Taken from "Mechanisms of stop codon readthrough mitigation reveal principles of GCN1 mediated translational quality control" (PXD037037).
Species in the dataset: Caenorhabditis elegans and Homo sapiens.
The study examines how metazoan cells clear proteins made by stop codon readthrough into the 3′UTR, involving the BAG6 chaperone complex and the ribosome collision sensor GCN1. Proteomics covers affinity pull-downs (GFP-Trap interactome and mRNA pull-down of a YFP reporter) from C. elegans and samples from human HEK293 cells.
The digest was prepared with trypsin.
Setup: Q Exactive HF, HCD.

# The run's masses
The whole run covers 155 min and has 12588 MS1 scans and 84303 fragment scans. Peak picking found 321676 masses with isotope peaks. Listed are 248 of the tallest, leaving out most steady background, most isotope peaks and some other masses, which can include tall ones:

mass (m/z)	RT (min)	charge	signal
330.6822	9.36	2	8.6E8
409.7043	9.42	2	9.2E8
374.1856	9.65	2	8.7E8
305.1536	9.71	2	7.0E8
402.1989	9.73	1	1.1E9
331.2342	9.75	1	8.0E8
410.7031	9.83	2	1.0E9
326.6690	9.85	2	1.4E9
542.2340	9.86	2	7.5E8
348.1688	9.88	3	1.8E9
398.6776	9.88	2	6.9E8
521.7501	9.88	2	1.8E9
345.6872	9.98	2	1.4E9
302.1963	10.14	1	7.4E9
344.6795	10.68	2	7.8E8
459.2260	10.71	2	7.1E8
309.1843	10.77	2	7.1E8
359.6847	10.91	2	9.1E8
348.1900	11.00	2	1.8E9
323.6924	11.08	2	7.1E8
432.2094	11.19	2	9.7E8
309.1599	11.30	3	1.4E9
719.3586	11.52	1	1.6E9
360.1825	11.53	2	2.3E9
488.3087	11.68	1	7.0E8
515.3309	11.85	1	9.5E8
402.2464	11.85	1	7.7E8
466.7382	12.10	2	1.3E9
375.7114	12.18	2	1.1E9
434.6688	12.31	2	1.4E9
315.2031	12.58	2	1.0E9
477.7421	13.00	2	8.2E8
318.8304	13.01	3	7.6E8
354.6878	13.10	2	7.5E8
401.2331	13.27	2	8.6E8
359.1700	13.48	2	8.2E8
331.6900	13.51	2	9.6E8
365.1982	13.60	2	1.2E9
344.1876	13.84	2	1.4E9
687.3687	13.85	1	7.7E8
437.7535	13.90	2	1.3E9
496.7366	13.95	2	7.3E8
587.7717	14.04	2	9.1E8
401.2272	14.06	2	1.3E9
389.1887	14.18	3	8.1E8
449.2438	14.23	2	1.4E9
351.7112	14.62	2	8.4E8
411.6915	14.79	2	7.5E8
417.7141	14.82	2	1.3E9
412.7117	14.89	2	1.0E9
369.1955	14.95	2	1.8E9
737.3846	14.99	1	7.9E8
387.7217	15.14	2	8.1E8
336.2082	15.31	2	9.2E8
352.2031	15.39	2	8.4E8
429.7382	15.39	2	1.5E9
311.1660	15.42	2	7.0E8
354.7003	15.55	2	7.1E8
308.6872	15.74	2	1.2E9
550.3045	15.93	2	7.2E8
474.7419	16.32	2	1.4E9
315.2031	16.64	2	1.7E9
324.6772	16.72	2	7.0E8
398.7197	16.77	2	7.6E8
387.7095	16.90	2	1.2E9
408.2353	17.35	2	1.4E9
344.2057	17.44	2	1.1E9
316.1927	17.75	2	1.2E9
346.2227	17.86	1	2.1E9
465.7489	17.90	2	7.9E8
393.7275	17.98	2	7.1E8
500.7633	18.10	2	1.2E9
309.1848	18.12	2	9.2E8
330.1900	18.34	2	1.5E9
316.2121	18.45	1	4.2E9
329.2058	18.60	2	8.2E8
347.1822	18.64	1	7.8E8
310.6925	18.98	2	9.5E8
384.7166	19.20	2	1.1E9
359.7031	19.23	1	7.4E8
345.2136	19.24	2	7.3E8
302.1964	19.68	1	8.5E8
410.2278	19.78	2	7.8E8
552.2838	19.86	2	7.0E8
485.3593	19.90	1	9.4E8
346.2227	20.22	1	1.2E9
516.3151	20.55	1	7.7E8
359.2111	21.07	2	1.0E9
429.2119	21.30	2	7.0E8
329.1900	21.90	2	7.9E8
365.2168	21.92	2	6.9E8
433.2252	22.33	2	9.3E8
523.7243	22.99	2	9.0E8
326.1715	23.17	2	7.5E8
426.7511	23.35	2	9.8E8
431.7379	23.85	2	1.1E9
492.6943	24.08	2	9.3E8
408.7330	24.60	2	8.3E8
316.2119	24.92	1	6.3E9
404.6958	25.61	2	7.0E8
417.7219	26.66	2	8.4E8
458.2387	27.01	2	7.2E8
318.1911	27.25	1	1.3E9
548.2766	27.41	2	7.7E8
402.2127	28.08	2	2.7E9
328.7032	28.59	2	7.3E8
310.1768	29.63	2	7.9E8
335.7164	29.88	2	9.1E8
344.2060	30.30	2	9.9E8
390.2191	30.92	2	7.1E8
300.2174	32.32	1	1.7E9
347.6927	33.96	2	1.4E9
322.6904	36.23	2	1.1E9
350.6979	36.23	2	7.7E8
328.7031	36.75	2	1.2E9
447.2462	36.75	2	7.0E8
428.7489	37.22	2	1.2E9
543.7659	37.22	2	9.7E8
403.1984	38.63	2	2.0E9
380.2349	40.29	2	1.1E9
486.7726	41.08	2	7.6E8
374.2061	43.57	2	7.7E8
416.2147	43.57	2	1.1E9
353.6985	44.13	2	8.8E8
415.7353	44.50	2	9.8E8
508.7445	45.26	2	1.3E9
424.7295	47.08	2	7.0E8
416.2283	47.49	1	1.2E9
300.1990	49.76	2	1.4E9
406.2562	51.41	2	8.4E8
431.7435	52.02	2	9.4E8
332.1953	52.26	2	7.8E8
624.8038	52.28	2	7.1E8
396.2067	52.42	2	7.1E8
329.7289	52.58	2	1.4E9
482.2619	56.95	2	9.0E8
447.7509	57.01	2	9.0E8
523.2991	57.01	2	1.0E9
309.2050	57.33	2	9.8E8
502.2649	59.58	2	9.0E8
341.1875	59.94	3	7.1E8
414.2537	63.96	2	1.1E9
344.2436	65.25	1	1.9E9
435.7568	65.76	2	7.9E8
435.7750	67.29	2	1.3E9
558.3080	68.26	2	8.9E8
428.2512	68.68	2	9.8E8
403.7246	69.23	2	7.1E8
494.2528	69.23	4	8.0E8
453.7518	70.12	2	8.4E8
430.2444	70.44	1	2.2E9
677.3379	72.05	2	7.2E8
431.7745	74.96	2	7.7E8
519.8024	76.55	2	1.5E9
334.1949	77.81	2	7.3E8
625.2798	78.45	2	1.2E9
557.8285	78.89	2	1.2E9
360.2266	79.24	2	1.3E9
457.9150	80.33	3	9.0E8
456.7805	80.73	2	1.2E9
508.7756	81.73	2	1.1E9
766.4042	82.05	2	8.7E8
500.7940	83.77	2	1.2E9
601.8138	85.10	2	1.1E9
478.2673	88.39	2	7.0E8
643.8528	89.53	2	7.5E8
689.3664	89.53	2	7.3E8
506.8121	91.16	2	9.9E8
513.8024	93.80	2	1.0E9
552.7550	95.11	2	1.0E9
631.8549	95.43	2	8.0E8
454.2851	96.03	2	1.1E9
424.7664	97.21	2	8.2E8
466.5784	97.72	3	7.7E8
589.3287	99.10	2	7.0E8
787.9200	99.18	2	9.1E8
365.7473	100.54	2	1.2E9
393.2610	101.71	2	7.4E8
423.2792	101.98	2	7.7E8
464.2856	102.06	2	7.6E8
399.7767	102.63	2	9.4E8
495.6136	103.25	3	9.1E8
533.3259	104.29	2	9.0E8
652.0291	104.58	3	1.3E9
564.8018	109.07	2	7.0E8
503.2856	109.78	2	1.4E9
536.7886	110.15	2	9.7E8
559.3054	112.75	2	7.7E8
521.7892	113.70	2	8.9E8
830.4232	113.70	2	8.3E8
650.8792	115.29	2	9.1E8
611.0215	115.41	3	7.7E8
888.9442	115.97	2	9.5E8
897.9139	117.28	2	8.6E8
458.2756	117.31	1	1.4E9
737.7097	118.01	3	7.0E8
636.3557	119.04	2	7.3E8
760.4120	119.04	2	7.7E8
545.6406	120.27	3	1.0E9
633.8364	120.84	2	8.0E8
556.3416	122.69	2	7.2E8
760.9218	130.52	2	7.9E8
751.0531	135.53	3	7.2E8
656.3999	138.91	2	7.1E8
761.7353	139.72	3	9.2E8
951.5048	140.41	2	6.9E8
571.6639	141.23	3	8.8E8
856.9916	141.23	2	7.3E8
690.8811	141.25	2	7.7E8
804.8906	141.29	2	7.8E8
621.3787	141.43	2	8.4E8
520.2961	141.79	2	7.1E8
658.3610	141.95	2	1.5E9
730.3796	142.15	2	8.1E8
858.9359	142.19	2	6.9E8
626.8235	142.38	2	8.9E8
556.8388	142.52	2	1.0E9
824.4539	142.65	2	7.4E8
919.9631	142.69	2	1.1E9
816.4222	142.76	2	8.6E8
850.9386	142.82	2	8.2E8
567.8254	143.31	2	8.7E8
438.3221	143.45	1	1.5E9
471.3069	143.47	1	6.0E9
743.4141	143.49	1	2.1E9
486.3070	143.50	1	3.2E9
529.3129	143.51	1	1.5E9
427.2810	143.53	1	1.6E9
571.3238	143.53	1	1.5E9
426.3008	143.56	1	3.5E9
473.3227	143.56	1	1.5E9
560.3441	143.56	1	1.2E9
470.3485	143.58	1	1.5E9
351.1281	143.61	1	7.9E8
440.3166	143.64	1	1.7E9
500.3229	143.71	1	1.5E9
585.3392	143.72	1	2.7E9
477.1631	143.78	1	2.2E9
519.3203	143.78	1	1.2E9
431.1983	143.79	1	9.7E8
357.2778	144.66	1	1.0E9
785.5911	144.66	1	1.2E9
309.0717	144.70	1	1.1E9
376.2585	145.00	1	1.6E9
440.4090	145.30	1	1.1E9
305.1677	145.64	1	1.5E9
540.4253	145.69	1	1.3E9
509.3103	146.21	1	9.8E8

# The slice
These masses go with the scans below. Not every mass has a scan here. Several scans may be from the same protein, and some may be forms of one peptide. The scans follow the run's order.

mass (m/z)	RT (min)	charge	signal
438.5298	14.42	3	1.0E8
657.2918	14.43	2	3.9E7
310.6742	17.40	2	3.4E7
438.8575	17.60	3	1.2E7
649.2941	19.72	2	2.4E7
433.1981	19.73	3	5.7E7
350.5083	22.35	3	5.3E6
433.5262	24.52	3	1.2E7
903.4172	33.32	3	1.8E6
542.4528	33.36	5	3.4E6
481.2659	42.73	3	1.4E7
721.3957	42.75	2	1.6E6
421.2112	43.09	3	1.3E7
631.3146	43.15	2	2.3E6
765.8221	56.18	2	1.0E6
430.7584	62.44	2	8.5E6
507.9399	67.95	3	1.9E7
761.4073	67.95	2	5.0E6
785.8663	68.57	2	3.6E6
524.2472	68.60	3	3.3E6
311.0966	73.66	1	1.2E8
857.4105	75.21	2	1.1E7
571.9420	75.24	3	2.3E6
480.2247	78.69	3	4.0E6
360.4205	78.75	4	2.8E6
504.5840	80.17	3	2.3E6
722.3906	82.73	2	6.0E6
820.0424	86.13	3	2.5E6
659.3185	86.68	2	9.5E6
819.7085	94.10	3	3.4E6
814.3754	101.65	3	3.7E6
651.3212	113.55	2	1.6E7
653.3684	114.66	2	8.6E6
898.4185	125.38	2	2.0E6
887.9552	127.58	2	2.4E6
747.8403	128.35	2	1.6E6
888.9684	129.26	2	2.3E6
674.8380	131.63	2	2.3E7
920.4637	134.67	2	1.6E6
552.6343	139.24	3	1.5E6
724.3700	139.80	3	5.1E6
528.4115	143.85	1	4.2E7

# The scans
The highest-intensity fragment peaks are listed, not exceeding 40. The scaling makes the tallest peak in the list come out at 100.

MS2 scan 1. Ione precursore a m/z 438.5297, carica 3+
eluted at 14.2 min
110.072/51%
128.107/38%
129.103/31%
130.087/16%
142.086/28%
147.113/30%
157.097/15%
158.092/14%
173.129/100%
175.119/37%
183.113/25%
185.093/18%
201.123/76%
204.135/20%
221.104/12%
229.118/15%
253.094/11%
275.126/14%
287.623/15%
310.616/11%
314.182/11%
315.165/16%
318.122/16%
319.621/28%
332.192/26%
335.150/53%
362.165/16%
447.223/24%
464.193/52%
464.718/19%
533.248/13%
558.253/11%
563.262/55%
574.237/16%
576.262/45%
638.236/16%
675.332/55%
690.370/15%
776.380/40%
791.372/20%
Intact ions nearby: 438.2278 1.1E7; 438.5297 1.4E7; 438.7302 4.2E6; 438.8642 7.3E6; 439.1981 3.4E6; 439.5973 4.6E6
Shortlist:
#1 TM(ox)HHDIVEC(cam)R, 0.99
Source protein: Nematode cuticle collagen N-terminal domain-containing protein (col-119, Q18799)
Fragment assignments: {"563.262": "y4", "335.150": "y2", "464.193": "y3", "110.072": "imm(H)", "175.119": "y1", "319.621": "b5(2+)", "791.372": "y6", "464.718": "y7(2+)", "185.093": "b2-CH4SO", "638.236": "b5", "574.237": "b5-CH4SO", "318.122": "y2-NH3", "158.092": "y1-NH3", "533.248": "y8(2+)", "310.616": "b5-H2O(2+)"}

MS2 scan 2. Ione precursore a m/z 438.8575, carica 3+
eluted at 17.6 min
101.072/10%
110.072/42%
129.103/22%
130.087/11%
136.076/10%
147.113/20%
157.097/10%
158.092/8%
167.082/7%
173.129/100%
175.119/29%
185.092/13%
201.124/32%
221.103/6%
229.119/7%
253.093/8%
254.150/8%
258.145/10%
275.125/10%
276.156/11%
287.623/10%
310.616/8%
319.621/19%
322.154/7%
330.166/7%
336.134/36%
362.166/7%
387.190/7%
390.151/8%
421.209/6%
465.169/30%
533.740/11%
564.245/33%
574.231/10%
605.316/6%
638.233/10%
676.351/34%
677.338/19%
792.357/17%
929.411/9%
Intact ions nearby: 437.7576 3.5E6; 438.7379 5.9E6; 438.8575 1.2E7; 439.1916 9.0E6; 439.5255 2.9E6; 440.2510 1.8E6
Shortlist: none found

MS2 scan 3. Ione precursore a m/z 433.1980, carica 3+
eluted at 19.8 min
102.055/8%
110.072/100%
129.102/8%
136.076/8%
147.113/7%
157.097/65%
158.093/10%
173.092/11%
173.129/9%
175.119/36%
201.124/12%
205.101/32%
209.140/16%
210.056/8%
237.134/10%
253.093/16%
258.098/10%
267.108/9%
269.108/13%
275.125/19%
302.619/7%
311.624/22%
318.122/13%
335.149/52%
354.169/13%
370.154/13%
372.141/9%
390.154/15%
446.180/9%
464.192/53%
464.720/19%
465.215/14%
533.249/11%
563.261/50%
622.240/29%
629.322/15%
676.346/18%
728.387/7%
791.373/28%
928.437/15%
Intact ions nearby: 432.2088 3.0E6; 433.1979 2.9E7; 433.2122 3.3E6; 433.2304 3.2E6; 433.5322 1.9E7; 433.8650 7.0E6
Compared with scan 1, the neutral mass is about 16.00 Da lighter. Recurring here: scan 1's y1, y2, y3, y4, y6, y7(2+) and y8(2+). Shifted by that mass, divided by the ion's charge: scan 1's b5 to 622.240, b5(2+) to 311.624.
Shortlist:
#1 TMHHDIVEC(cam)R, 0.99
Source protein: Nematode cuticle collagen N-terminal domain-containing protein (col-119, Q18799)
Fragment assignments: {"110.072": "imm(H)", "464.192": "y3", "335.149": "y2", "563.261": "y4", "175.119": "y1", "205.101": "a2", "622.240": "b5", "791.373": "y6", "311.624": "b5(2+)", "275.125": "internal HH", "464.720": "y7(2+)", "676.346": "y5", "253.093": "internal HD", "390.154": "internal HHD", "928.437": "y7", "269.108": "internal MH", "370.154": "b3", "318.122": "y2-NH3", "533.249": "y8(2+)", "158.093": "y1-NH3", "446.180": "y3-H2O", "102.055": "imm(E)", "302.619": "b5-H2O(2+)"}

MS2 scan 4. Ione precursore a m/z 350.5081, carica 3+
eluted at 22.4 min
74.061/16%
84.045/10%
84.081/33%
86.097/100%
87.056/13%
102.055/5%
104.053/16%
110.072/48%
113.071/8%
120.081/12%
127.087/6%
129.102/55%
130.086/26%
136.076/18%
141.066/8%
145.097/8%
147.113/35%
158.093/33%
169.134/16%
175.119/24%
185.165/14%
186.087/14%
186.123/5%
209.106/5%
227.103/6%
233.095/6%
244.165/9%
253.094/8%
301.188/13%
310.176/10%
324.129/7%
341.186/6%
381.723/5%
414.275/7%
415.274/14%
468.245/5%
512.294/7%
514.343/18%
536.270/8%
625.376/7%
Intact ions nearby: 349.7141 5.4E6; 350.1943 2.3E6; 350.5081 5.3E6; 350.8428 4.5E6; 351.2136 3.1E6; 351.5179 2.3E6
Shortlist:
#1 LMEAHSAYK, 0.90
Source protein: S5 DRBM domain-containing protein (sel-1, G5EFG0)
Fragment assignments: {"86.097": "imm(L/I)", "129.102": "y1-H2O", "110.072": "imm(H)", "147.113": "y1", "84.081": "imm(K-NH3)", "130.086": "y1-NH3", "136.076": "imm(Y)", "74.061": "y1(2+)", "104.053": "imm(M)", "310.176": "y2", "84.045": "imm(E-H2O)", "102.055": "imm(E)", "468.245": "y4"}

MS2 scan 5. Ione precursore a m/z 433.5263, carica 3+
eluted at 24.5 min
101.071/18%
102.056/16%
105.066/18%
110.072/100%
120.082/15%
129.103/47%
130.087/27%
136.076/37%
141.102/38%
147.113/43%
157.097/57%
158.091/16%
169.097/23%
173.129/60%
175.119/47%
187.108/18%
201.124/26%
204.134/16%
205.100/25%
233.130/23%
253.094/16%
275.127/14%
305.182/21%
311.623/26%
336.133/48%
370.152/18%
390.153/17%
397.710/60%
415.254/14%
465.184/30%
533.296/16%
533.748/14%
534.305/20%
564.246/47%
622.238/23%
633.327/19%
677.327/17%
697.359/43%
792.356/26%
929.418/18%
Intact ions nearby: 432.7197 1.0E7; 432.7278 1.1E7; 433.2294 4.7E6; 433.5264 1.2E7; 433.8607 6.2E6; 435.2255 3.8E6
Shortlist: no confident match

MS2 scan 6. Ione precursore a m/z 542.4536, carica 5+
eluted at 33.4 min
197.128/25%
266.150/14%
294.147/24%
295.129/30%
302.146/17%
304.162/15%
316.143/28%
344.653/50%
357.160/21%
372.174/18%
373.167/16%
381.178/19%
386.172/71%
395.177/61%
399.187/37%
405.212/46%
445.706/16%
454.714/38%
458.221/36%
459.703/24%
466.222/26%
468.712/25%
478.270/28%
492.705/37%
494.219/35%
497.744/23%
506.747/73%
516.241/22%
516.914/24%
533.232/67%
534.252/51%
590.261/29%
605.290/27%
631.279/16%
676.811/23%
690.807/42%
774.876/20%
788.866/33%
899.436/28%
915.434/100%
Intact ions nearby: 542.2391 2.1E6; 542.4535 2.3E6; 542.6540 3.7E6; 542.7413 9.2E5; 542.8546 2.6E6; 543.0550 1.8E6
Shortlist:
#1 ALTHTHDAHDSGHPVPVSDEAETER, 0.90
Source protein: EF-hand domain-containing protein (CELE_T04F3.4, Q22159)
Fragment assignments: {"534.252": "y4", "405.212": "y3", "690.807": "b13(2+)", "788.866": "b15(2+)", "605.290": "y5", "294.147": "y5-H2O(2+)", "516.241": "y4-H2O", "304.162": "y2"}

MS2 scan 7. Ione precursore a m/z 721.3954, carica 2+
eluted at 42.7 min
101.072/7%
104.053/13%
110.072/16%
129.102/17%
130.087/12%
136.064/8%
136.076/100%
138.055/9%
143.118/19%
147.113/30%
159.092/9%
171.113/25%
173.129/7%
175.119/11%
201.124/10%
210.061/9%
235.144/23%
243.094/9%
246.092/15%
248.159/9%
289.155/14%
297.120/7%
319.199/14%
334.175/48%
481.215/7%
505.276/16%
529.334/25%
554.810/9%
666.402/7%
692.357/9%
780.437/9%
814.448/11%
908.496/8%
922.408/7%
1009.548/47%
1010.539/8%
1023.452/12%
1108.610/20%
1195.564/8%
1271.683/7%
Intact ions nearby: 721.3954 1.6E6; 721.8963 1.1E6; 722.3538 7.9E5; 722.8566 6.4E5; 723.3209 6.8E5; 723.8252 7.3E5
Shortlist:
#1 VAYVTQNHPIATK, 0.99
Source protein: Sulfhydryl oxidase (CELE_F47B7.2, H2KZY5)
Fragment assignments: {"136.076": "imm(Y)", "334.175": "b3", "1009.548": "y9", "147.113": "y1", "529.334": "y5", "171.113": "b2", "1108.610": "y10", "143.118": "a2", "129.102": "y1-H2O", "505.276": "y9(2+)", "110.072": "imm(H)", "319.199": "y3", "130.087": "y1-NH3", "201.124": "internal VT", "248.159": "y2", "780.437": "y7", "554.810": "y10(2+)", "908.496": "y8", "101.072": "imm(Q)", "481.215": "internal TQNH", "666.402": "y6", "1271.683": "y11", "173.129": "internal VT-CO"}

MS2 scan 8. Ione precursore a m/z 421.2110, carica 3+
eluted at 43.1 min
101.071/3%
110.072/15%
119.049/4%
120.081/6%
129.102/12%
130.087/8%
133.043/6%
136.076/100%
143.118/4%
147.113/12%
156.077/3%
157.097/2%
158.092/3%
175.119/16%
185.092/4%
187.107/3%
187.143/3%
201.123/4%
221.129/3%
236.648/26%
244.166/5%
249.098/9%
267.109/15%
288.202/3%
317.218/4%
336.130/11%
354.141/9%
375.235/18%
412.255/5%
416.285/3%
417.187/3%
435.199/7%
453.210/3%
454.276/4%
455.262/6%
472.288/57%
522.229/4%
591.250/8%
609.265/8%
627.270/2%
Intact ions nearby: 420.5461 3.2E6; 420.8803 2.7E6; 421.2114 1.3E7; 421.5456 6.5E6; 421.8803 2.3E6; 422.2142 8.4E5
Shortlist:
#1 EHSVSSYPSLR, 0.99
Source protein: Sulfhydryl oxidase (CELE_F47B7.2, H2KZY5)
Fragment assignments: {"136.076": "imm(Y)", "472.288": "y4", "236.648": "y4(2+)", "375.235": "y3", "175.119": "y1", "267.109": "b2", "110.072": "imm(H)", "336.130": "b3-H2O", "249.098": "b2-H2O", "354.141": "b3", "609.265": "b6-H2O", "435.199": "b4-H2O", "455.262": "y4-NH3", "522.229": "b5-H2O", "201.123": "internal SL", "454.276": "y4-H2O", "185.092": "internal PS", "288.202": "y2", "158.092": "y1-NH3", "187.107": "internal SV", "453.210": "b4", "627.270": "b6", "157.097": "internal PS-CO"}

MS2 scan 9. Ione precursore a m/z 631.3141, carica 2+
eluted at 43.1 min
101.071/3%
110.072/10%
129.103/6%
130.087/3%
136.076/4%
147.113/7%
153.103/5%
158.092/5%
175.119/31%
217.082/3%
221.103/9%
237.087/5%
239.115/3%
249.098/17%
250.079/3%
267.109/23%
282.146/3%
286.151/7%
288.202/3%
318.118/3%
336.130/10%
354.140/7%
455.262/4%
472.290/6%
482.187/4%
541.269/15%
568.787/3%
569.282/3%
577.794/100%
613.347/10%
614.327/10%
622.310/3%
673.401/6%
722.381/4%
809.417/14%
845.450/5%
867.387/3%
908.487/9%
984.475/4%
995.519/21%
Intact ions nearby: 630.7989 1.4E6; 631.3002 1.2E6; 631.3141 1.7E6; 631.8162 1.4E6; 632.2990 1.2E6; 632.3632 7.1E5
Same neutral mass as scan 8, in a different charge state and at about the same time. Shared peaks include that scan's b2, b3, y1, y2 and y4.
Shortlist:
#1 EHSVSSYPSLR, 0.99
Source protein: Sulfhydryl oxidase (CELE_F47B7.2, H2KZY5)
Fragment assignments: {"175.119": "y1", "267.109": "b2", "995.519": "y9", "249.098": "b2-H2O", "809.417": "y7", "110.072": "imm(H)", "336.130": "b3-H2O", "908.487": "y8", "354.140": "b3", "472.290": "y4", "158.092": "y1-NH3", "722.381": "y6", "455.262": "y4-NH3", "136.076": "imm(Y)", "288.202": "y2", "239.115": "a2", "622.310": "precursor-H2O(2+)"}

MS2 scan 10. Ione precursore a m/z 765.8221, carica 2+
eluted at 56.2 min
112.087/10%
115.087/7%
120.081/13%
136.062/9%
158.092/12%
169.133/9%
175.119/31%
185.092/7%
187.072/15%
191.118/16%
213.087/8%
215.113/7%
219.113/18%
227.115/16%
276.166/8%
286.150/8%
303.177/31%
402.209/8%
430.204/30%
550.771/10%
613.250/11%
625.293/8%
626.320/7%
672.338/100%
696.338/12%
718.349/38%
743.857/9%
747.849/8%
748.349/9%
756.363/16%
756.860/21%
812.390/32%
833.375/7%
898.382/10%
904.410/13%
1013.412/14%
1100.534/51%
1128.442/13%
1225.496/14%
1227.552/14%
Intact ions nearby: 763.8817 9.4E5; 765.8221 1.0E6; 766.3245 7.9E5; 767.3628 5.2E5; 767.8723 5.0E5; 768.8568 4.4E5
Shortlist:
#1 AFSPDDSDAGYETR, 0.99
Source protein: SSD domain-containing protein (ptr-11, O44978)
Fragment assignments: {"175.119": "y1", "219.113": "b2", "191.118": "a2", "1225.496": "y11", "1013.412": "y9", "120.081": "imm(F)", "1128.442": "y10", "696.338": "y6", "158.092": "y1-NH3", "613.250": "y11(2+)", "898.382": "y8", "112.087": "imm(R-NH3)", "625.293": "y5", "276.166": "y2"}

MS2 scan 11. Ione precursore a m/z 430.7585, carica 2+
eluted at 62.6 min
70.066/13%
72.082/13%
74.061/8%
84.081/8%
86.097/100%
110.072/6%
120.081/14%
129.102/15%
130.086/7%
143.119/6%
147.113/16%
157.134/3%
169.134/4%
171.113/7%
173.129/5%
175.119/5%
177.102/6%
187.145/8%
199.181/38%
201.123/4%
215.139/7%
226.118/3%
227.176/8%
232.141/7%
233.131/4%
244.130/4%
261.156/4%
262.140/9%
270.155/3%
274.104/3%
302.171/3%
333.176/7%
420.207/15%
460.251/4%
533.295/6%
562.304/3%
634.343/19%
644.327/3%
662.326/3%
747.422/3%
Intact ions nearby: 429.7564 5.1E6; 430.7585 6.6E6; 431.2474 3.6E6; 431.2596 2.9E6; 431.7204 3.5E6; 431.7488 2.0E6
Shortlist:
#1 LLTLSADK, 0.99
Source protein: S5 DRBM domain-containing protein (sel-1, G5EFG0)
Fragment assignments: {"86.097": "imm(L/I)", "199.181": "a2", "634.343": "y6", "147.113": "y1", "129.102": "y1-H2O", "420.207": "y4", "262.140": "y2", "84.081": "imm(K-NH3)", "187.145": "internal LT-CO", "227.176": "b2", "74.061": "imm(T)", "130.086": "y1-NH3", "215.139": "internal LT", "333.176": "y3", "533.295": "y5", "173.129": "internal LS-CO", "201.123": "internal LS", "244.130": "y2-H2O", "747.422": "y7", "274.104": "internal SAD", "302.171": "internal TLS"}

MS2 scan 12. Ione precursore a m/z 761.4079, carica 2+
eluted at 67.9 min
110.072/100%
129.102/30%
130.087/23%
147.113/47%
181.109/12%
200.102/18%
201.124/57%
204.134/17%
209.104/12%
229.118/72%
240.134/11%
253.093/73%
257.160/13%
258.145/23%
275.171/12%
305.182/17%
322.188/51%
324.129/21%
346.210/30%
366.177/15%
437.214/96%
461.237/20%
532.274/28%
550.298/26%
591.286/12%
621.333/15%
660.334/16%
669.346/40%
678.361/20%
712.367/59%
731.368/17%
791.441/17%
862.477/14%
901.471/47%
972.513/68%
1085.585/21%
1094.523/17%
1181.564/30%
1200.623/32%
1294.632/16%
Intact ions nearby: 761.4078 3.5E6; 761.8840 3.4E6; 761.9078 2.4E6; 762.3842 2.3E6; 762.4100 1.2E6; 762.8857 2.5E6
Shortlist:
#1 LAHDIAGLAQADAQK, 0.99
Source protein: Sulfhydryl oxidase (CELE_F47B7.2, H2KZY5)
Fragment assignments: {"110.072": "imm(H)", "437.214": "b4", "253.093": "internal HD", "229.118": "internal DI", "972.513": "y10", "201.124": "internal DI-CO", "322.188": "b3", "147.113": "y1", "901.471": "y9", "669.346": "y13(2+)", "1200.623": "y12", "346.210": "y3", "129.102": "y1-H2O", "532.274": "y5", "550.298": "b5", "130.087": "y1-NH3", "258.145": "y2-NH3", "1085.585": "y11", "324.129": "internal AHD", "678.361": "b7", "461.237": "y4", "200.102": "internal AQ", "731.368": "y7", "791.441": "b8", "660.334": "y6", "366.177": "internal HDI", "621.333": "b6", "862.477": "b9", "257.160": "y2-H2O", "181.109": "internal AH-CO", "209.104": "internal AH", "275.171": "y2"}

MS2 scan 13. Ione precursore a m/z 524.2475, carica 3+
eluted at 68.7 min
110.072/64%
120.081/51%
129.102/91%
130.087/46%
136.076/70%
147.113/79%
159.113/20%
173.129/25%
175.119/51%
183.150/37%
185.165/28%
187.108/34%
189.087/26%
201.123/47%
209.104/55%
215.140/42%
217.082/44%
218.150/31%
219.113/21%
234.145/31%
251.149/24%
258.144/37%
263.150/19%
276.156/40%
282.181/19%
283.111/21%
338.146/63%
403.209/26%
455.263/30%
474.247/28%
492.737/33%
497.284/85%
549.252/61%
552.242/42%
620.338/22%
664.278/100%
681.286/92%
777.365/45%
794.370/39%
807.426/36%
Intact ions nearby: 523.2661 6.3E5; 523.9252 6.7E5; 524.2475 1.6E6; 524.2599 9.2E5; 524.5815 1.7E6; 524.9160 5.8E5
Shortlist:
#1 AHEVDELLDGSEEK, 0.99
Source protein: SWI/SNF Subunit INI1 DNA binding domain-containing protein (snfc-5, Q21831)
Fragment assignments: {"664.278": "y6", "681.286": "b6", "129.102": "y1-H2O", "147.113": "y1", "110.072": "imm(H)", "338.146": "b3", "549.252": "y5", "209.104": "b2", "130.087": "y1-NH3", "777.365": "y7", "217.082": "internal SE", "552.242": "b5", "276.156": "y2", "794.370": "b7", "258.144": "y2-H2O", "189.087": "internal SE-CO", "219.113": "b4(2+)"}

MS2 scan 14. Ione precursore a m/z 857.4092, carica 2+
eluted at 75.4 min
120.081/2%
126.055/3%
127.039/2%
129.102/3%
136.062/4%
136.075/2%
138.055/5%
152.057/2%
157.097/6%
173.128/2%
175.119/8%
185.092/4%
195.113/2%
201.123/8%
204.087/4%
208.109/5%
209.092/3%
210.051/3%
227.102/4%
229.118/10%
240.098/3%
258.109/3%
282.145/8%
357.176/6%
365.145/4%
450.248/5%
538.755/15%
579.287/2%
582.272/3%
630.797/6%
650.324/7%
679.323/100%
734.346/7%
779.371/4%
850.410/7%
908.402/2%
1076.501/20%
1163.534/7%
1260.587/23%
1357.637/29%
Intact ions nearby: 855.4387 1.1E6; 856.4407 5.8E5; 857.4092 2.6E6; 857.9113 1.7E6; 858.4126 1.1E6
Shortlist:
#1 VEQPPSPEAEAEFQR, 0.99
Source protein: S5 DRBM domain-containing protein (sel-1, G5EFG0)
Fragment assignments: {"679.323": "y12(2+)", "1357.637": "y12", "1260.587": "y11", "1076.501": "y9", "538.755": "y9(2+)", "229.118": "b2", "201.123": "a2", "282.145": "internal PPS", "175.119": "y1", "734.346": "y13-H2O(2+)", "850.410": "y7", "650.324": "y5", "1163.534": "y10", "630.797": "y11(2+)", "357.176": "b3", "157.097": "internal PS-CO", "450.248": "y3", "185.092": "internal PS", "779.371": "y6", "227.102": "internal PE", "240.098": "internal EQ-H2O", "258.109": "internal EQ", "582.272": "y10(2+)", "209.092": "internal PE-H2O", "195.113": "internal PP", "120.081": "imm(F)", "579.287": "y4"}

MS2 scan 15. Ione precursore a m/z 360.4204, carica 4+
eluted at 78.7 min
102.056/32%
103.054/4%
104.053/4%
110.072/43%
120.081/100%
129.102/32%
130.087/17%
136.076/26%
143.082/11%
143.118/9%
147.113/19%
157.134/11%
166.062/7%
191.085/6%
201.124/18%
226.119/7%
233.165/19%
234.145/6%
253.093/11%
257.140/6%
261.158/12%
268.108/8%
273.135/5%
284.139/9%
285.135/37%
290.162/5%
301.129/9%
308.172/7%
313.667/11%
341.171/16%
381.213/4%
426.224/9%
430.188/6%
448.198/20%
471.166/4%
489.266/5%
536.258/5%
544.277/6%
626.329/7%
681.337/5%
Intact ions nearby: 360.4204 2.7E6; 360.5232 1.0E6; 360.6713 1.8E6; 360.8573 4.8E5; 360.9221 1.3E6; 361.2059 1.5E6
Shortlist:
#1 FHYFSMHDLNK, 0.99
Source protein: EF-hand domain-containing protein (CELE_T04F3.4, Q22159)
Fragment assignments: {"120.081": "imm(F)", "110.072": "imm(H)", "285.135": "b2", "129.102": "y1-H2O", "136.076": "imm(Y)", "448.198": "b3", "147.113": "y1", "130.087": "y1-NH3", "261.158": "y2", "313.667": "y5(2+)", "253.093": "internal HD", "301.129": "internal HY", "626.329": "y5", "257.140": "a2", "430.188": "b3-H2O", "273.135": "internal HY-CO", "489.266": "y4", "471.166": "internal SMHD", "104.053": "imm(M)"}

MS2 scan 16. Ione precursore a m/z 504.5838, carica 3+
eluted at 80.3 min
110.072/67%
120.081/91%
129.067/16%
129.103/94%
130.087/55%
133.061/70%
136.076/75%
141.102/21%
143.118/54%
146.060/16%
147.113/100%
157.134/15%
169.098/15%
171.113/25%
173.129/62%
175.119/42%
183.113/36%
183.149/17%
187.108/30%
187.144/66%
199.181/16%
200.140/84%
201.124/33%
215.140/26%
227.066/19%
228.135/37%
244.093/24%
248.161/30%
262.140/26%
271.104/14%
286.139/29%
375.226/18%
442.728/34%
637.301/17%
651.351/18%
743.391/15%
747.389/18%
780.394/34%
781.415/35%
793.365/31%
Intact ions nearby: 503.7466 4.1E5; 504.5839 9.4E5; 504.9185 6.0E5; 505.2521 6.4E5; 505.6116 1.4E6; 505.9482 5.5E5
Shortlist:
#1 DQGIDVHDVADVTK, 0.90
Source protein: Bifunctional purine biosynthesis protein ATIC (atic-1, Q95QQ4)
Fragment assignments: {"147.113": "y1", "129.103": "y1-H2O", "110.072": "imm(H)", "130.087": "y1-NH3", "442.728": "y8(2+)", "248.161": "y2", "286.139": "internal GID", "244.093": "b2", "227.066": "b2-NH3", "747.389": "y7"}

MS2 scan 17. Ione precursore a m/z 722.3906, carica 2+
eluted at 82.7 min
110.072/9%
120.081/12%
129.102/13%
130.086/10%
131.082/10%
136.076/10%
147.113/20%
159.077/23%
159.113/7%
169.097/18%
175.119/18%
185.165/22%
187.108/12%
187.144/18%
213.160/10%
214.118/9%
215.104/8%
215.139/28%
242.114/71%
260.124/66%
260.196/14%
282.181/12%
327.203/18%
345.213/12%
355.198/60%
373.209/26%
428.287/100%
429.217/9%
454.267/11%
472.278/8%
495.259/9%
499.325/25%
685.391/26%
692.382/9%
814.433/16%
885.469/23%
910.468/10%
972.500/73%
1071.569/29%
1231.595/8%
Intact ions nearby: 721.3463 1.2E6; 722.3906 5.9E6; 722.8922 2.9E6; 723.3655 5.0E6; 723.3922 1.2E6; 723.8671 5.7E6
Shortlist:
#1 SATLVSAEGEAPAIK, 0.99
Source protein: S5 DRBM domain-containing protein (sel-1, G5EFG0)
Fragment assignments: {"428.287": "y4", "972.500": "y10", "242.114": "b3-H2O", "260.124": "b3", "355.198": "b4-H2O", "1071.569": "y11", "215.139": "internal TL", "373.209": "b4", "685.391": "y7", "499.325": "y5", "885.469": "y9", "159.077": "b2", "185.165": "internal LV-CO", "147.113": "y1", "187.144": "internal TL-CO", "169.097": "internal AP", "814.433": "y8", "260.196": "y2", "129.102": "y1-H2O", "282.181": "internal PAI", "187.108": "internal VS", "345.213": "a4", "454.267": "b5-H2O", "130.086": "y1-NH3", "131.082": "a2", "213.160": "internal LV", "472.278": "b5", "159.113": "internal VS-CO"}

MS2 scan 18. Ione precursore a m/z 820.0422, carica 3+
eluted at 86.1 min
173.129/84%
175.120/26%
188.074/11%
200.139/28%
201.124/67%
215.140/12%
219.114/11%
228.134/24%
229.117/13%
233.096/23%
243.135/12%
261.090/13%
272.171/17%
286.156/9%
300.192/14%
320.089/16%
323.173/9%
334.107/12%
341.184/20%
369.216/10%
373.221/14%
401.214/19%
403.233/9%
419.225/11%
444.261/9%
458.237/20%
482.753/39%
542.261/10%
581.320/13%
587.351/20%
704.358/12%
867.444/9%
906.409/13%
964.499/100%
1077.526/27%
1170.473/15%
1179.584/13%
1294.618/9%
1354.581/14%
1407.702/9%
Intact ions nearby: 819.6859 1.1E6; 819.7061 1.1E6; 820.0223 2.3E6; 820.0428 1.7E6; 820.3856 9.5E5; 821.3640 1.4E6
Shortlist:
#1 MEDGM(ox)VEIELDSQPGTQHATPR selected as M+1, 0.95
Source protein: ELRR (Extracellular Leucine-Rich Repeat) ONly (lron-9, O02329)
Fragment assignments: {"964.499": "y9", "482.753": "y9(2+)", "175.120": "y1", "233.096": "a2", "272.171": "y2", "373.221": "y3", "581.320": "y5", "261.090": "b2", "1179.584": "y11", "704.358": "y13(2+)", "1294.618": "y12", "867.444": "y8", "1407.702": "y13", "444.261": "y4"}

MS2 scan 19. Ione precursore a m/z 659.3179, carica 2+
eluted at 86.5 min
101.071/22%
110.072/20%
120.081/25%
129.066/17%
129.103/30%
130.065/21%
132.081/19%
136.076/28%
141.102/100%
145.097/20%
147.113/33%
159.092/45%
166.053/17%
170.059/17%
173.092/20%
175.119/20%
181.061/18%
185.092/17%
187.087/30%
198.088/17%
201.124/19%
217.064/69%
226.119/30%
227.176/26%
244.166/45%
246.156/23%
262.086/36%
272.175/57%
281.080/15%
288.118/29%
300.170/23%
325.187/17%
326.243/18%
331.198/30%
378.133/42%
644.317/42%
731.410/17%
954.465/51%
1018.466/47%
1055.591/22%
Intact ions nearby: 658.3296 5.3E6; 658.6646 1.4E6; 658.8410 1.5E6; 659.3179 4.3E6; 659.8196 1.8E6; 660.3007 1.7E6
Shortlist:
#1 LWGDVNRVPDM(ox), 0.40
Source protein: Nematode cuticle collagen N-terminal domain-containing protein (col-119, Q18799), if the peptide is right
Fragment assignments: {"272.175": "a2", "954.465": "y9-CH4SO", "1018.466": "y9", "159.092": "imm(W)", "378.133": "y3", "300.170": "b2", "166.053": "y1", "281.080": "y2"}

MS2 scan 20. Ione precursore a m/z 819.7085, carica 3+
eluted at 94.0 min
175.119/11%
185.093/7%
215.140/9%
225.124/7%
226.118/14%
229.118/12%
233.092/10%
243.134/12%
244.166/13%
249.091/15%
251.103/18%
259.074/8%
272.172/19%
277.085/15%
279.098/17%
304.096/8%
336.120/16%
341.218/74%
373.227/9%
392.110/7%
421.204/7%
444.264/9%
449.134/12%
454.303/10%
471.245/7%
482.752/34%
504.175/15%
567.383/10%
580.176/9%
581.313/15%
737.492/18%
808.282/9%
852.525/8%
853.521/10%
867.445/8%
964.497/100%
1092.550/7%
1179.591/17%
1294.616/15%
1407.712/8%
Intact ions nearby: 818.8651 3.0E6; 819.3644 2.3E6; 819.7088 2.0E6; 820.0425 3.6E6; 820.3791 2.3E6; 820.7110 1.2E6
Shortlist:
#1 M(ox)EDGMVEIELDSQPGTQHATPR, 0.99
Source protein: ELRR (Extracellular Leucine-Rich Repeat) ONly (lron-9, O02329)
Fragment assignments: {"964.497": "y9", "482.752": "y9(2+)", "272.172": "y2", "1179.591": "y11", "1294.616": "y12", "581.313": "y5", "277.085": "b2", "249.091": "a2", "226.118": "internal QP", "243.134": "internal EI", "229.118": "internal VE", "449.134": "b4", "175.119": "y1", "580.176": "b5", "215.140": "internal EI-CO", "808.282": "b7", "304.096": "internal DGM", "259.074": "b2-H2O", "1407.712": "y13", "867.445": "y8", "392.110": "b3", "225.124": "internal EI-H2O", "471.245": "internal VEIE", "1092.550": "y10"}

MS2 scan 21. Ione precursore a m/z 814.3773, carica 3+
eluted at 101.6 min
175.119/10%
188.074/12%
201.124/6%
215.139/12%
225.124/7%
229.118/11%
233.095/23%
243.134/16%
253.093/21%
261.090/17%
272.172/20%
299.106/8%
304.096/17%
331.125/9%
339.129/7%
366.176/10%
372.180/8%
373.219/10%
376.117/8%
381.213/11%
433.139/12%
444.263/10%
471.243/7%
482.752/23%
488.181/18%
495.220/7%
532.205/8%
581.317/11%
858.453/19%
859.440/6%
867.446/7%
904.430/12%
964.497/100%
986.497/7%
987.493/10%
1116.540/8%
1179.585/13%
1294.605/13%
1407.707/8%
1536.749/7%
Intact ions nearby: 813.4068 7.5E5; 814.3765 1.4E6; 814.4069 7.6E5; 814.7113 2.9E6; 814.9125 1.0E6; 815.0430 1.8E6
Compared with scan 20, the neutral mass is about 15.99 Da lighter. The peaks in common include that scan's y2, y5, y8, y9, y9(2+), y11, y12 and y13. Moved by the same mass: that scan's b2 to 261.090, b3 to 376.117, b4 to 433.139.
Shortlist:
#1 MEDGMVEIELDSQPGTQHATPR, 0.99
Source protein: ELRR (Extracellular Leucine-Rich Repeat) ONly (lron-9, O02329)
Fragment assignments: {"964.497": "y9", "482.752": "y9(2+)", "233.095": "a2", "272.172": "y2", "304.096": "internal DGM", "261.090": "b2", "243.134": "internal EI", "1179.585": "y11", "1294.605": "y12", "433.139": "b4", "215.139": "internal EI-CO", "581.317": "y5", "229.118": "internal VE", "444.263": "y4", "373.219": "y3", "175.119": "y1", "331.125": "internal DSQ", "376.117": "b3", "372.180": "internal EIE", "1407.707": "y13", "471.243": "internal VEIE", "225.124": "internal EI-H2O", "1536.749": "y14", "867.446": "y8", "201.124": "internal VE-CO"}

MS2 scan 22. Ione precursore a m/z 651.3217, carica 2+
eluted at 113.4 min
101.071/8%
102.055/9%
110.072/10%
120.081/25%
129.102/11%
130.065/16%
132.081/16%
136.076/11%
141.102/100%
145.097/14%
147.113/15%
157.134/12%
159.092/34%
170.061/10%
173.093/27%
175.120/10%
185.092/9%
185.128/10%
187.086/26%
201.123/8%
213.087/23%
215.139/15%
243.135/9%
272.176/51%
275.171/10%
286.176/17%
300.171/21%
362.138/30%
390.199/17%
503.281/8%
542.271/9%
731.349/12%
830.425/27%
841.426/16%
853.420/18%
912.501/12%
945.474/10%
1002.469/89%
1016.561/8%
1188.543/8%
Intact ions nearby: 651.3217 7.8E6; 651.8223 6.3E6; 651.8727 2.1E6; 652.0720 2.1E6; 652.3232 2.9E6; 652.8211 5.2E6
Shortlist:
#1 LWGDVNRVPDM, 0.99
Source protein: Nematode cuticle collagen N-terminal domain-containing protein (col-119, Q18799)
Fragment assignments: {"1002.469": "y9", "272.176": "a2", "159.092": "imm(W)", "362.138": "y3", "830.425": "y7", "300.171": "b2", "841.426": "b7", "731.349": "y6", "1188.543": "y10"}

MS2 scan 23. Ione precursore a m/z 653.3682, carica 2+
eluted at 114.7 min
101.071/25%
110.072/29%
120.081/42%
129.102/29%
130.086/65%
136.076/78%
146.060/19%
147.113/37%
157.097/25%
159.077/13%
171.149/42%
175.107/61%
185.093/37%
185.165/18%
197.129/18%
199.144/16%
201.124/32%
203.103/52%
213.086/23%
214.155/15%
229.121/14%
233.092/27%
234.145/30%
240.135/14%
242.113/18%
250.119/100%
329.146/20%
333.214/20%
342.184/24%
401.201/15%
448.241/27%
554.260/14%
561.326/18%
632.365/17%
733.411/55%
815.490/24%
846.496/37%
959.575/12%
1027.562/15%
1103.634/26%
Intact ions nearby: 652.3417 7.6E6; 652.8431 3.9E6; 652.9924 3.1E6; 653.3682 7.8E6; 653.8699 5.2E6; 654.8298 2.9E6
Shortlist:
#1 TTGSLLTAIDVSK, 0.99
Source protein: S5 DRBM domain-containing protein (sel-1, G5EFG0)
Fragment assignments: {"130.086": "y1-NH3", "175.107": "a2", "733.411": "y7", "203.103": "b2", "185.093": "b2-H2O", "147.113": "y1", "846.496": "y8", "201.124": "internal SL", "234.145": "y2", "129.102": "y1-H2O", "448.241": "y4", "1103.634": "y11", "333.214": "y3", "329.146": "b4-H2O", "561.326": "y5", "242.113": "b3-H2O", "632.365": "y6", "401.201": "internal TAID", "159.077": "internal TG", "959.575": "y9"}

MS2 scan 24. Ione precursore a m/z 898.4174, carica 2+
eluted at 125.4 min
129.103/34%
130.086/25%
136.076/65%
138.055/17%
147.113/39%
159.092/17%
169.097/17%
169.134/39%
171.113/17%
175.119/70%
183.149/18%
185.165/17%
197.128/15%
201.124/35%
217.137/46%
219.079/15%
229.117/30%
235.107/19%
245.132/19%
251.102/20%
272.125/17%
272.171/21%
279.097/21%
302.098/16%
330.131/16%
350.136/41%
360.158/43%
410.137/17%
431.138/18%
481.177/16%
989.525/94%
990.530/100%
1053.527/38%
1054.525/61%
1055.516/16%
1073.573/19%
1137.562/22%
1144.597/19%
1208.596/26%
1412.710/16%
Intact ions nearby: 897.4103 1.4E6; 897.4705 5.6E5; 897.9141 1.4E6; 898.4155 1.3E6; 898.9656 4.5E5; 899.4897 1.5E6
Shortlist:
#1 DDAELYIVEDEM(ox)PIK, 0.60
Source protein: Bifunctional purine biosynthesis protein ATIC (atic-1, Q95QQ4), if the peptide is right
Fragment assignments: {"136.076": "imm(Y)", "147.113": "y1", "129.103": "y1-H2O", "130.086": "y1-NH3", "431.138": "b4", "302.098": "b3"}

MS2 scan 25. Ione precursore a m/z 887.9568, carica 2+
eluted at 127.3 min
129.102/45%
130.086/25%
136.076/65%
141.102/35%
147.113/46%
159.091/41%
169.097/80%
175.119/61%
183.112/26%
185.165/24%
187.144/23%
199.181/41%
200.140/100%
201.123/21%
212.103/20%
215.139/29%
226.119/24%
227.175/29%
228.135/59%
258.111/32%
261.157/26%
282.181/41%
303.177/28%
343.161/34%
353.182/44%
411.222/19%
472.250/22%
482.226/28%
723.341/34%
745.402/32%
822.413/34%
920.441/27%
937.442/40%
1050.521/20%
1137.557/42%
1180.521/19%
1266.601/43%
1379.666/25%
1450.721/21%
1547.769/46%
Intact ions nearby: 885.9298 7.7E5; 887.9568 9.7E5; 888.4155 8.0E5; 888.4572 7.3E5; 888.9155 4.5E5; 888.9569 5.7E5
Shortlist:
#1 NLPAIESLDVSSNPYR, 0.99
Source protein: ELRR (Extracellular Leucine-Rich Repeat) ONly (lron-9, O02329)
Fragment assignments: {"200.140": "a2", "169.097": "internal PA", "136.076": "imm(Y)", "175.119": "y1", "228.135": "b2", "1547.769": "y14", "1266.601": "y11", "1137.557": "y10", "282.181": "internal LPA", "937.442": "y8", "141.102": "internal PA-CO", "822.413": "y7", "723.341": "y6", "183.112": "internal SL-H2O", "1450.721": "y13", "201.123": "internal SL", "1050.521": "y9", "212.103": "internal NP", "411.222": "internal PAIE"}

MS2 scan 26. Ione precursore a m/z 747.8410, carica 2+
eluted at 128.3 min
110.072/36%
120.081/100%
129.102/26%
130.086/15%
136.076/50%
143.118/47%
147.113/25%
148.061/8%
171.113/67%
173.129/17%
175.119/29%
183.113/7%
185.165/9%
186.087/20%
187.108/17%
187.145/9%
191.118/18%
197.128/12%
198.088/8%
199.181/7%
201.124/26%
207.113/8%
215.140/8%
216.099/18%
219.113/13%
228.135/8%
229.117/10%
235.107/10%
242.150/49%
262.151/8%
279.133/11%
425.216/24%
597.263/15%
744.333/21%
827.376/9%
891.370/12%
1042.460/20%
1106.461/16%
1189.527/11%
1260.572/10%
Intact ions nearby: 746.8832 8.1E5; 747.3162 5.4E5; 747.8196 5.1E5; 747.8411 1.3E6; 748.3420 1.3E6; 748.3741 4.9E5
Shortlist:
#1 AVAFSQM(ox)FGDYSR, 0.99
Source protein: S5 DRBM domain-containing protein (sel-1, G5EFG0)
Fragment assignments: {"120.081": "imm(F)", "171.113": "b2", "136.076": "imm(Y)", "242.150": "b3", "143.118": "a2", "175.119": "y1", "425.216": "y3", "744.333": "y6", "1042.460": "y9-CH4SO", "191.118": "internal AF-CO", "216.099": "internal SQ", "1106.461": "y9", "597.263": "y5", "219.113": "internal AF", "891.370": "y7", "1189.527": "y10-CH4SO", "235.107": "internal FS", "1260.572": "y11-CH4SO", "262.151": "y2", "207.113": "internal FS-CO", "198.088": "internal SQ-H2O"}

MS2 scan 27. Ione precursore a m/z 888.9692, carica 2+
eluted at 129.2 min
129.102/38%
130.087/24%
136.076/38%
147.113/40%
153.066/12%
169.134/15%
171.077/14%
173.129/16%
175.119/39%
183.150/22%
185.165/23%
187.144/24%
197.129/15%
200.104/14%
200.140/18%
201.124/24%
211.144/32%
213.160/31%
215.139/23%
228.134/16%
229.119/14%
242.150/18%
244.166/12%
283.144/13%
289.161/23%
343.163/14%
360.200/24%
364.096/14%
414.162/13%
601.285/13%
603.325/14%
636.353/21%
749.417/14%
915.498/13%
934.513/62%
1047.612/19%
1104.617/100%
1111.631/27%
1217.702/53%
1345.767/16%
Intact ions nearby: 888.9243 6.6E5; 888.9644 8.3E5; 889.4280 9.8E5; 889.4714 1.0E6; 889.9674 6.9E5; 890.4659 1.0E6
Shortlist:
#1 GDTSAQLGLGQIYLAGGR, 0.99
Source protein: S5 DRBM domain-containing protein (sel-1, G5EFG0)
Fragment assignments: {"1104.617": "y11", "934.513": "y9", "1217.702": "y12", "175.119": "y1", "136.076": "imm(Y)", "360.200": "y4", "289.161": "y3", "636.353": "y6", "1047.612": "y10", "242.150": "internal QL", "228.134": "internal GLG", "1345.767": "y13", "200.104": "internal AQ", "414.162": "b5-H2O"}

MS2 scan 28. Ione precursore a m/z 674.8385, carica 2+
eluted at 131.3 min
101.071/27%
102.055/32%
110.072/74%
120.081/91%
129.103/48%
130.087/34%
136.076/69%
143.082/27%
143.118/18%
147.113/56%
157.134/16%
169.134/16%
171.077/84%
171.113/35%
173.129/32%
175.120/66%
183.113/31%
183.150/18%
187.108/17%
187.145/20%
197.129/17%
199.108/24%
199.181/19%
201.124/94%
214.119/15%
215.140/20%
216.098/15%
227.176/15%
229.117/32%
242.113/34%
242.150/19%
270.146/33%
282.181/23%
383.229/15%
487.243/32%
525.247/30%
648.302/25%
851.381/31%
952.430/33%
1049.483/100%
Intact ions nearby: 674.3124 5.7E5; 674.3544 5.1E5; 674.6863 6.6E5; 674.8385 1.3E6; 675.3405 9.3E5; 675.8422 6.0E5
Shortlist: no reliable match

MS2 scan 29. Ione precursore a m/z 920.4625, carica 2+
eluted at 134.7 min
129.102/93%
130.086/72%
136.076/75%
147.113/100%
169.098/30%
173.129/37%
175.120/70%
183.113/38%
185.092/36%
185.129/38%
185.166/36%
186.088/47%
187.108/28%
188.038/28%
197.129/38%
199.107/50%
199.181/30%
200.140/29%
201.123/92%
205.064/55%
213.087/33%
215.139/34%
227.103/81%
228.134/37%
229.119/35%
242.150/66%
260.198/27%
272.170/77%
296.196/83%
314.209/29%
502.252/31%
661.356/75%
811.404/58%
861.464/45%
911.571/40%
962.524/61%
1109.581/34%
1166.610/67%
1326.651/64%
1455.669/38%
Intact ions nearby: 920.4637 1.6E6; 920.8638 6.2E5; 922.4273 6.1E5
Shortlist:
#1 LSLAEC(cam)GFTSISADQLK, 0.99
Source protein: ELRR (Extracellular Leucine-Rich Repeat) ONly (lron-9, O02329)
Fragment assignments: {"147.113": "y1", "129.102": "y1-H2O", "201.123": "b2", "296.196": "b3-H2O", "661.356": "y6", "130.086": "y1-NH3", "1166.610": "y11", "242.150": "internal QL", "1326.651": "y12", "962.524": "y9", "811.404": "y15-H2O(2+)", "861.464": "y8", "1455.669": "y13", "185.129": "internal LA", "183.113": "b2-H2O", "173.129": "a2", "1109.581": "y10", "314.209": "b3", "260.198": "y2"}

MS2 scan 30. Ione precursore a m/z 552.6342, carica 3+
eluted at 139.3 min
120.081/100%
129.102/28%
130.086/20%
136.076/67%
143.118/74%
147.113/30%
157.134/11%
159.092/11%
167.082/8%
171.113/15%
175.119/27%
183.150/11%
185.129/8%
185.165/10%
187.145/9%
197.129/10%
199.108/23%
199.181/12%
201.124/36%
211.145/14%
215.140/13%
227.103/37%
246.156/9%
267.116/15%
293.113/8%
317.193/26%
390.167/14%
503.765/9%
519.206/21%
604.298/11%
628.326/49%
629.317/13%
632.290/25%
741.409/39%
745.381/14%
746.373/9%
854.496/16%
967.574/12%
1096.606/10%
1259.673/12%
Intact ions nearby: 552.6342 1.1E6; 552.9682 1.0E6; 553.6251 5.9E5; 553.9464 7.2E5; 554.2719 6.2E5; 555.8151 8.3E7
Shortlist: not identified

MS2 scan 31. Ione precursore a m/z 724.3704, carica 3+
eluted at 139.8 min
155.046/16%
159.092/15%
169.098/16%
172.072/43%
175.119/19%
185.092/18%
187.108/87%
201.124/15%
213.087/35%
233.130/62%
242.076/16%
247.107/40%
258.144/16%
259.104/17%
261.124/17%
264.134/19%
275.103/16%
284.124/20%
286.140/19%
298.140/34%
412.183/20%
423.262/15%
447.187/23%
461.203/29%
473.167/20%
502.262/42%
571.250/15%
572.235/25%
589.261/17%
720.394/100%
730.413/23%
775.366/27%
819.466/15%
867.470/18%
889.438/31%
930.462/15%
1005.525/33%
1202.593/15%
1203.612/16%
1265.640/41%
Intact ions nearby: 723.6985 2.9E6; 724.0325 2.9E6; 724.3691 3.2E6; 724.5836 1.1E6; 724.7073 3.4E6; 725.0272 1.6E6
Shortlist:
#1 NGSPDAQLALGFMHGAGIGVEK selected as M+2, 0.60
Source protein: S5 DRBM domain-containing protein (sel-1, G5EFG0), if the peptide is right
Fragment assignments: {"172.072": "b2", "775.366": "b16-H2O(2+)", "730.413": "y8", "867.470": "y9", "259.104": "b3", "155.046": "b2-NH3", "242.076": "b3-NH3", "258.144": "y2-H2O", "1202.593": "y12"}

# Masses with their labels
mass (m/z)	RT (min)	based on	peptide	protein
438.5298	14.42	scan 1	TM(ox)HHDIVEC(cam)R	col-119
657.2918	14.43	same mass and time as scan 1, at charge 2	TM(ox)HHDIVEC(cam)R	col-119
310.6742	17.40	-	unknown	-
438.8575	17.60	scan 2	unknown	-
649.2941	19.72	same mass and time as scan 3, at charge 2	TMHHDIVEC(cam)R	col-119
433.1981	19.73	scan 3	TMHHDIVEC(cam)R	col-119
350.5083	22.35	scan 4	LMEAHSAYK	sel-1
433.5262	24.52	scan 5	unknown	-
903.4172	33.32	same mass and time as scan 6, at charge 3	ALTHTHDAHDSGHPVPVSDEAETER	EF-hand domain-containing protein (Q22159)
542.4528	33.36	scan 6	ALTHTHDAHDSGHPVPVSDEAETER	EF-hand domain-containing protein (Q22159)
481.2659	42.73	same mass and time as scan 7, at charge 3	VAYVTQNHPIATK	Sulfhydryl oxidase (H2KZY5)
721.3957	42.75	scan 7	VAYVTQNHPIATK	Sulfhydryl oxidase (H2KZY5)
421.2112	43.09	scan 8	EHSVSSYPSLR	Sulfhydryl oxidase (H2KZY5)
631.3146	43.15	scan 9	EHSVSSYPSLR	Sulfhydryl oxidase (H2KZY5)
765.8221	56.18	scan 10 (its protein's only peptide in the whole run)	AFSPDDSDAGYETR	ptr-11 (rests on one peptide)
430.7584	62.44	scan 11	LLTLSADK	sel-1
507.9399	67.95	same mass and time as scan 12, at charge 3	LAHDIAGLAQADAQK	Sulfhydryl oxidase (H2KZY5)
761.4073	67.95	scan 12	LAHDIAGLAQADAQK	Sulfhydryl oxidase (H2KZY5)
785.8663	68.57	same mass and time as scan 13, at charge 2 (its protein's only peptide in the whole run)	AHEVDELLDGSEEK	snfc-5 (rests on one peptide)
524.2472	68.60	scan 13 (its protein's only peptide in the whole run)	AHEVDELLDGSEEK	snfc-5 (rests on one peptide)
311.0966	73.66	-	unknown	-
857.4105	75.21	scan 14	VEQPPSPEAEAEFQR	sel-1
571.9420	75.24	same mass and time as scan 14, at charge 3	VEQPPSPEAEAEFQR	sel-1
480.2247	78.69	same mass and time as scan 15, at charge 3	FHYFSMHDLNK	EF-hand domain-containing protein (Q22159)
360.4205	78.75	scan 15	FHYFSMHDLNK	EF-hand domain-containing protein (Q22159)
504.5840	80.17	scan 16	DQGIDVHDVADVTK	atic-1
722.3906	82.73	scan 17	SATLVSAEGEAPAIK	sel-1
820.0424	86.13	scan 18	MEDGM(ox)VEIELDSQPGTQHATPR selected as M+1	lron-9
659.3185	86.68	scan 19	LWGDVNRVPDM(ox) (only a guess)	col-119, if the peptide is right
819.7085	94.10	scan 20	M(ox)EDGMVEIELDSQPGTQHATPR	lron-9
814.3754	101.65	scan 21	MEDGMVEIELDSQPGTQHATPR	lron-9
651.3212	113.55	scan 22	LWGDVNRVPDM	col-119
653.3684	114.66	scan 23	TTGSLLTAIDVSK	sel-1
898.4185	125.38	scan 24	DDAELYIVEDEM(ox)PIK (uncertain)	atic-1, if the peptide is right
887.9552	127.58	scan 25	NLPAIESLDVSSNPYR	lron-9
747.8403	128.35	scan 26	AVAFSQM(ox)FGDYSR	sel-1
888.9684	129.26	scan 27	GDTSAQLGLGQIYLAGGR	sel-1
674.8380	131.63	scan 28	unknown	-
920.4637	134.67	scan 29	LSLAEC(cam)GFTSISADQLK	lron-9
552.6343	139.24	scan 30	unknown	-
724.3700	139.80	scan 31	NGSPDAQLALGFMHGAGIGVEK selected as M+2 (uncertain)	sel-1, if the peptide is right
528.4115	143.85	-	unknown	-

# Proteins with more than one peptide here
- Scans 1, 3 and 22: 2 peptides of Nematode cuticle collagen N-terminal domain-containing protein (col-119, Q18799). These scans cover residues 45-54 and 60-70 of its 289 residues. Scan 19 may belong here too.
- Scans 4, 11, 14, 17, 23, 26 and 27: 7 peptides of S5 DRBM domain-containing protein (sel-1, G5EFG0). These scans cover residues 21-35, 39-51, 85-99, 136-148, 287-304, 389-396 and 479-487 of its 685 residues. Scan 31 may belong here too.
- Scans 6 and 15: 2 peptides of EF-hand domain-containing protein (CELE_T04F3.4, Q22159). These scans cover residues 55-65 and 77-101 of its 127 residues.
- Scans 7, 8, 9 and 12: 3 peptides of Sulfhydryl oxidase (CELE_F47B7.2, H2KZY5). These scans cover residues 120-130, 155-169 and 227-239 of its 678 residues.
- Scans 18, 20, 21, 25 and 29: 3 peptides of ELRR (Extracellular Leucine-Rich Repeat) ONly (lron-9, O02329). These scans cover residues 379-395, 444-459 and 631-652 of its 653 residues.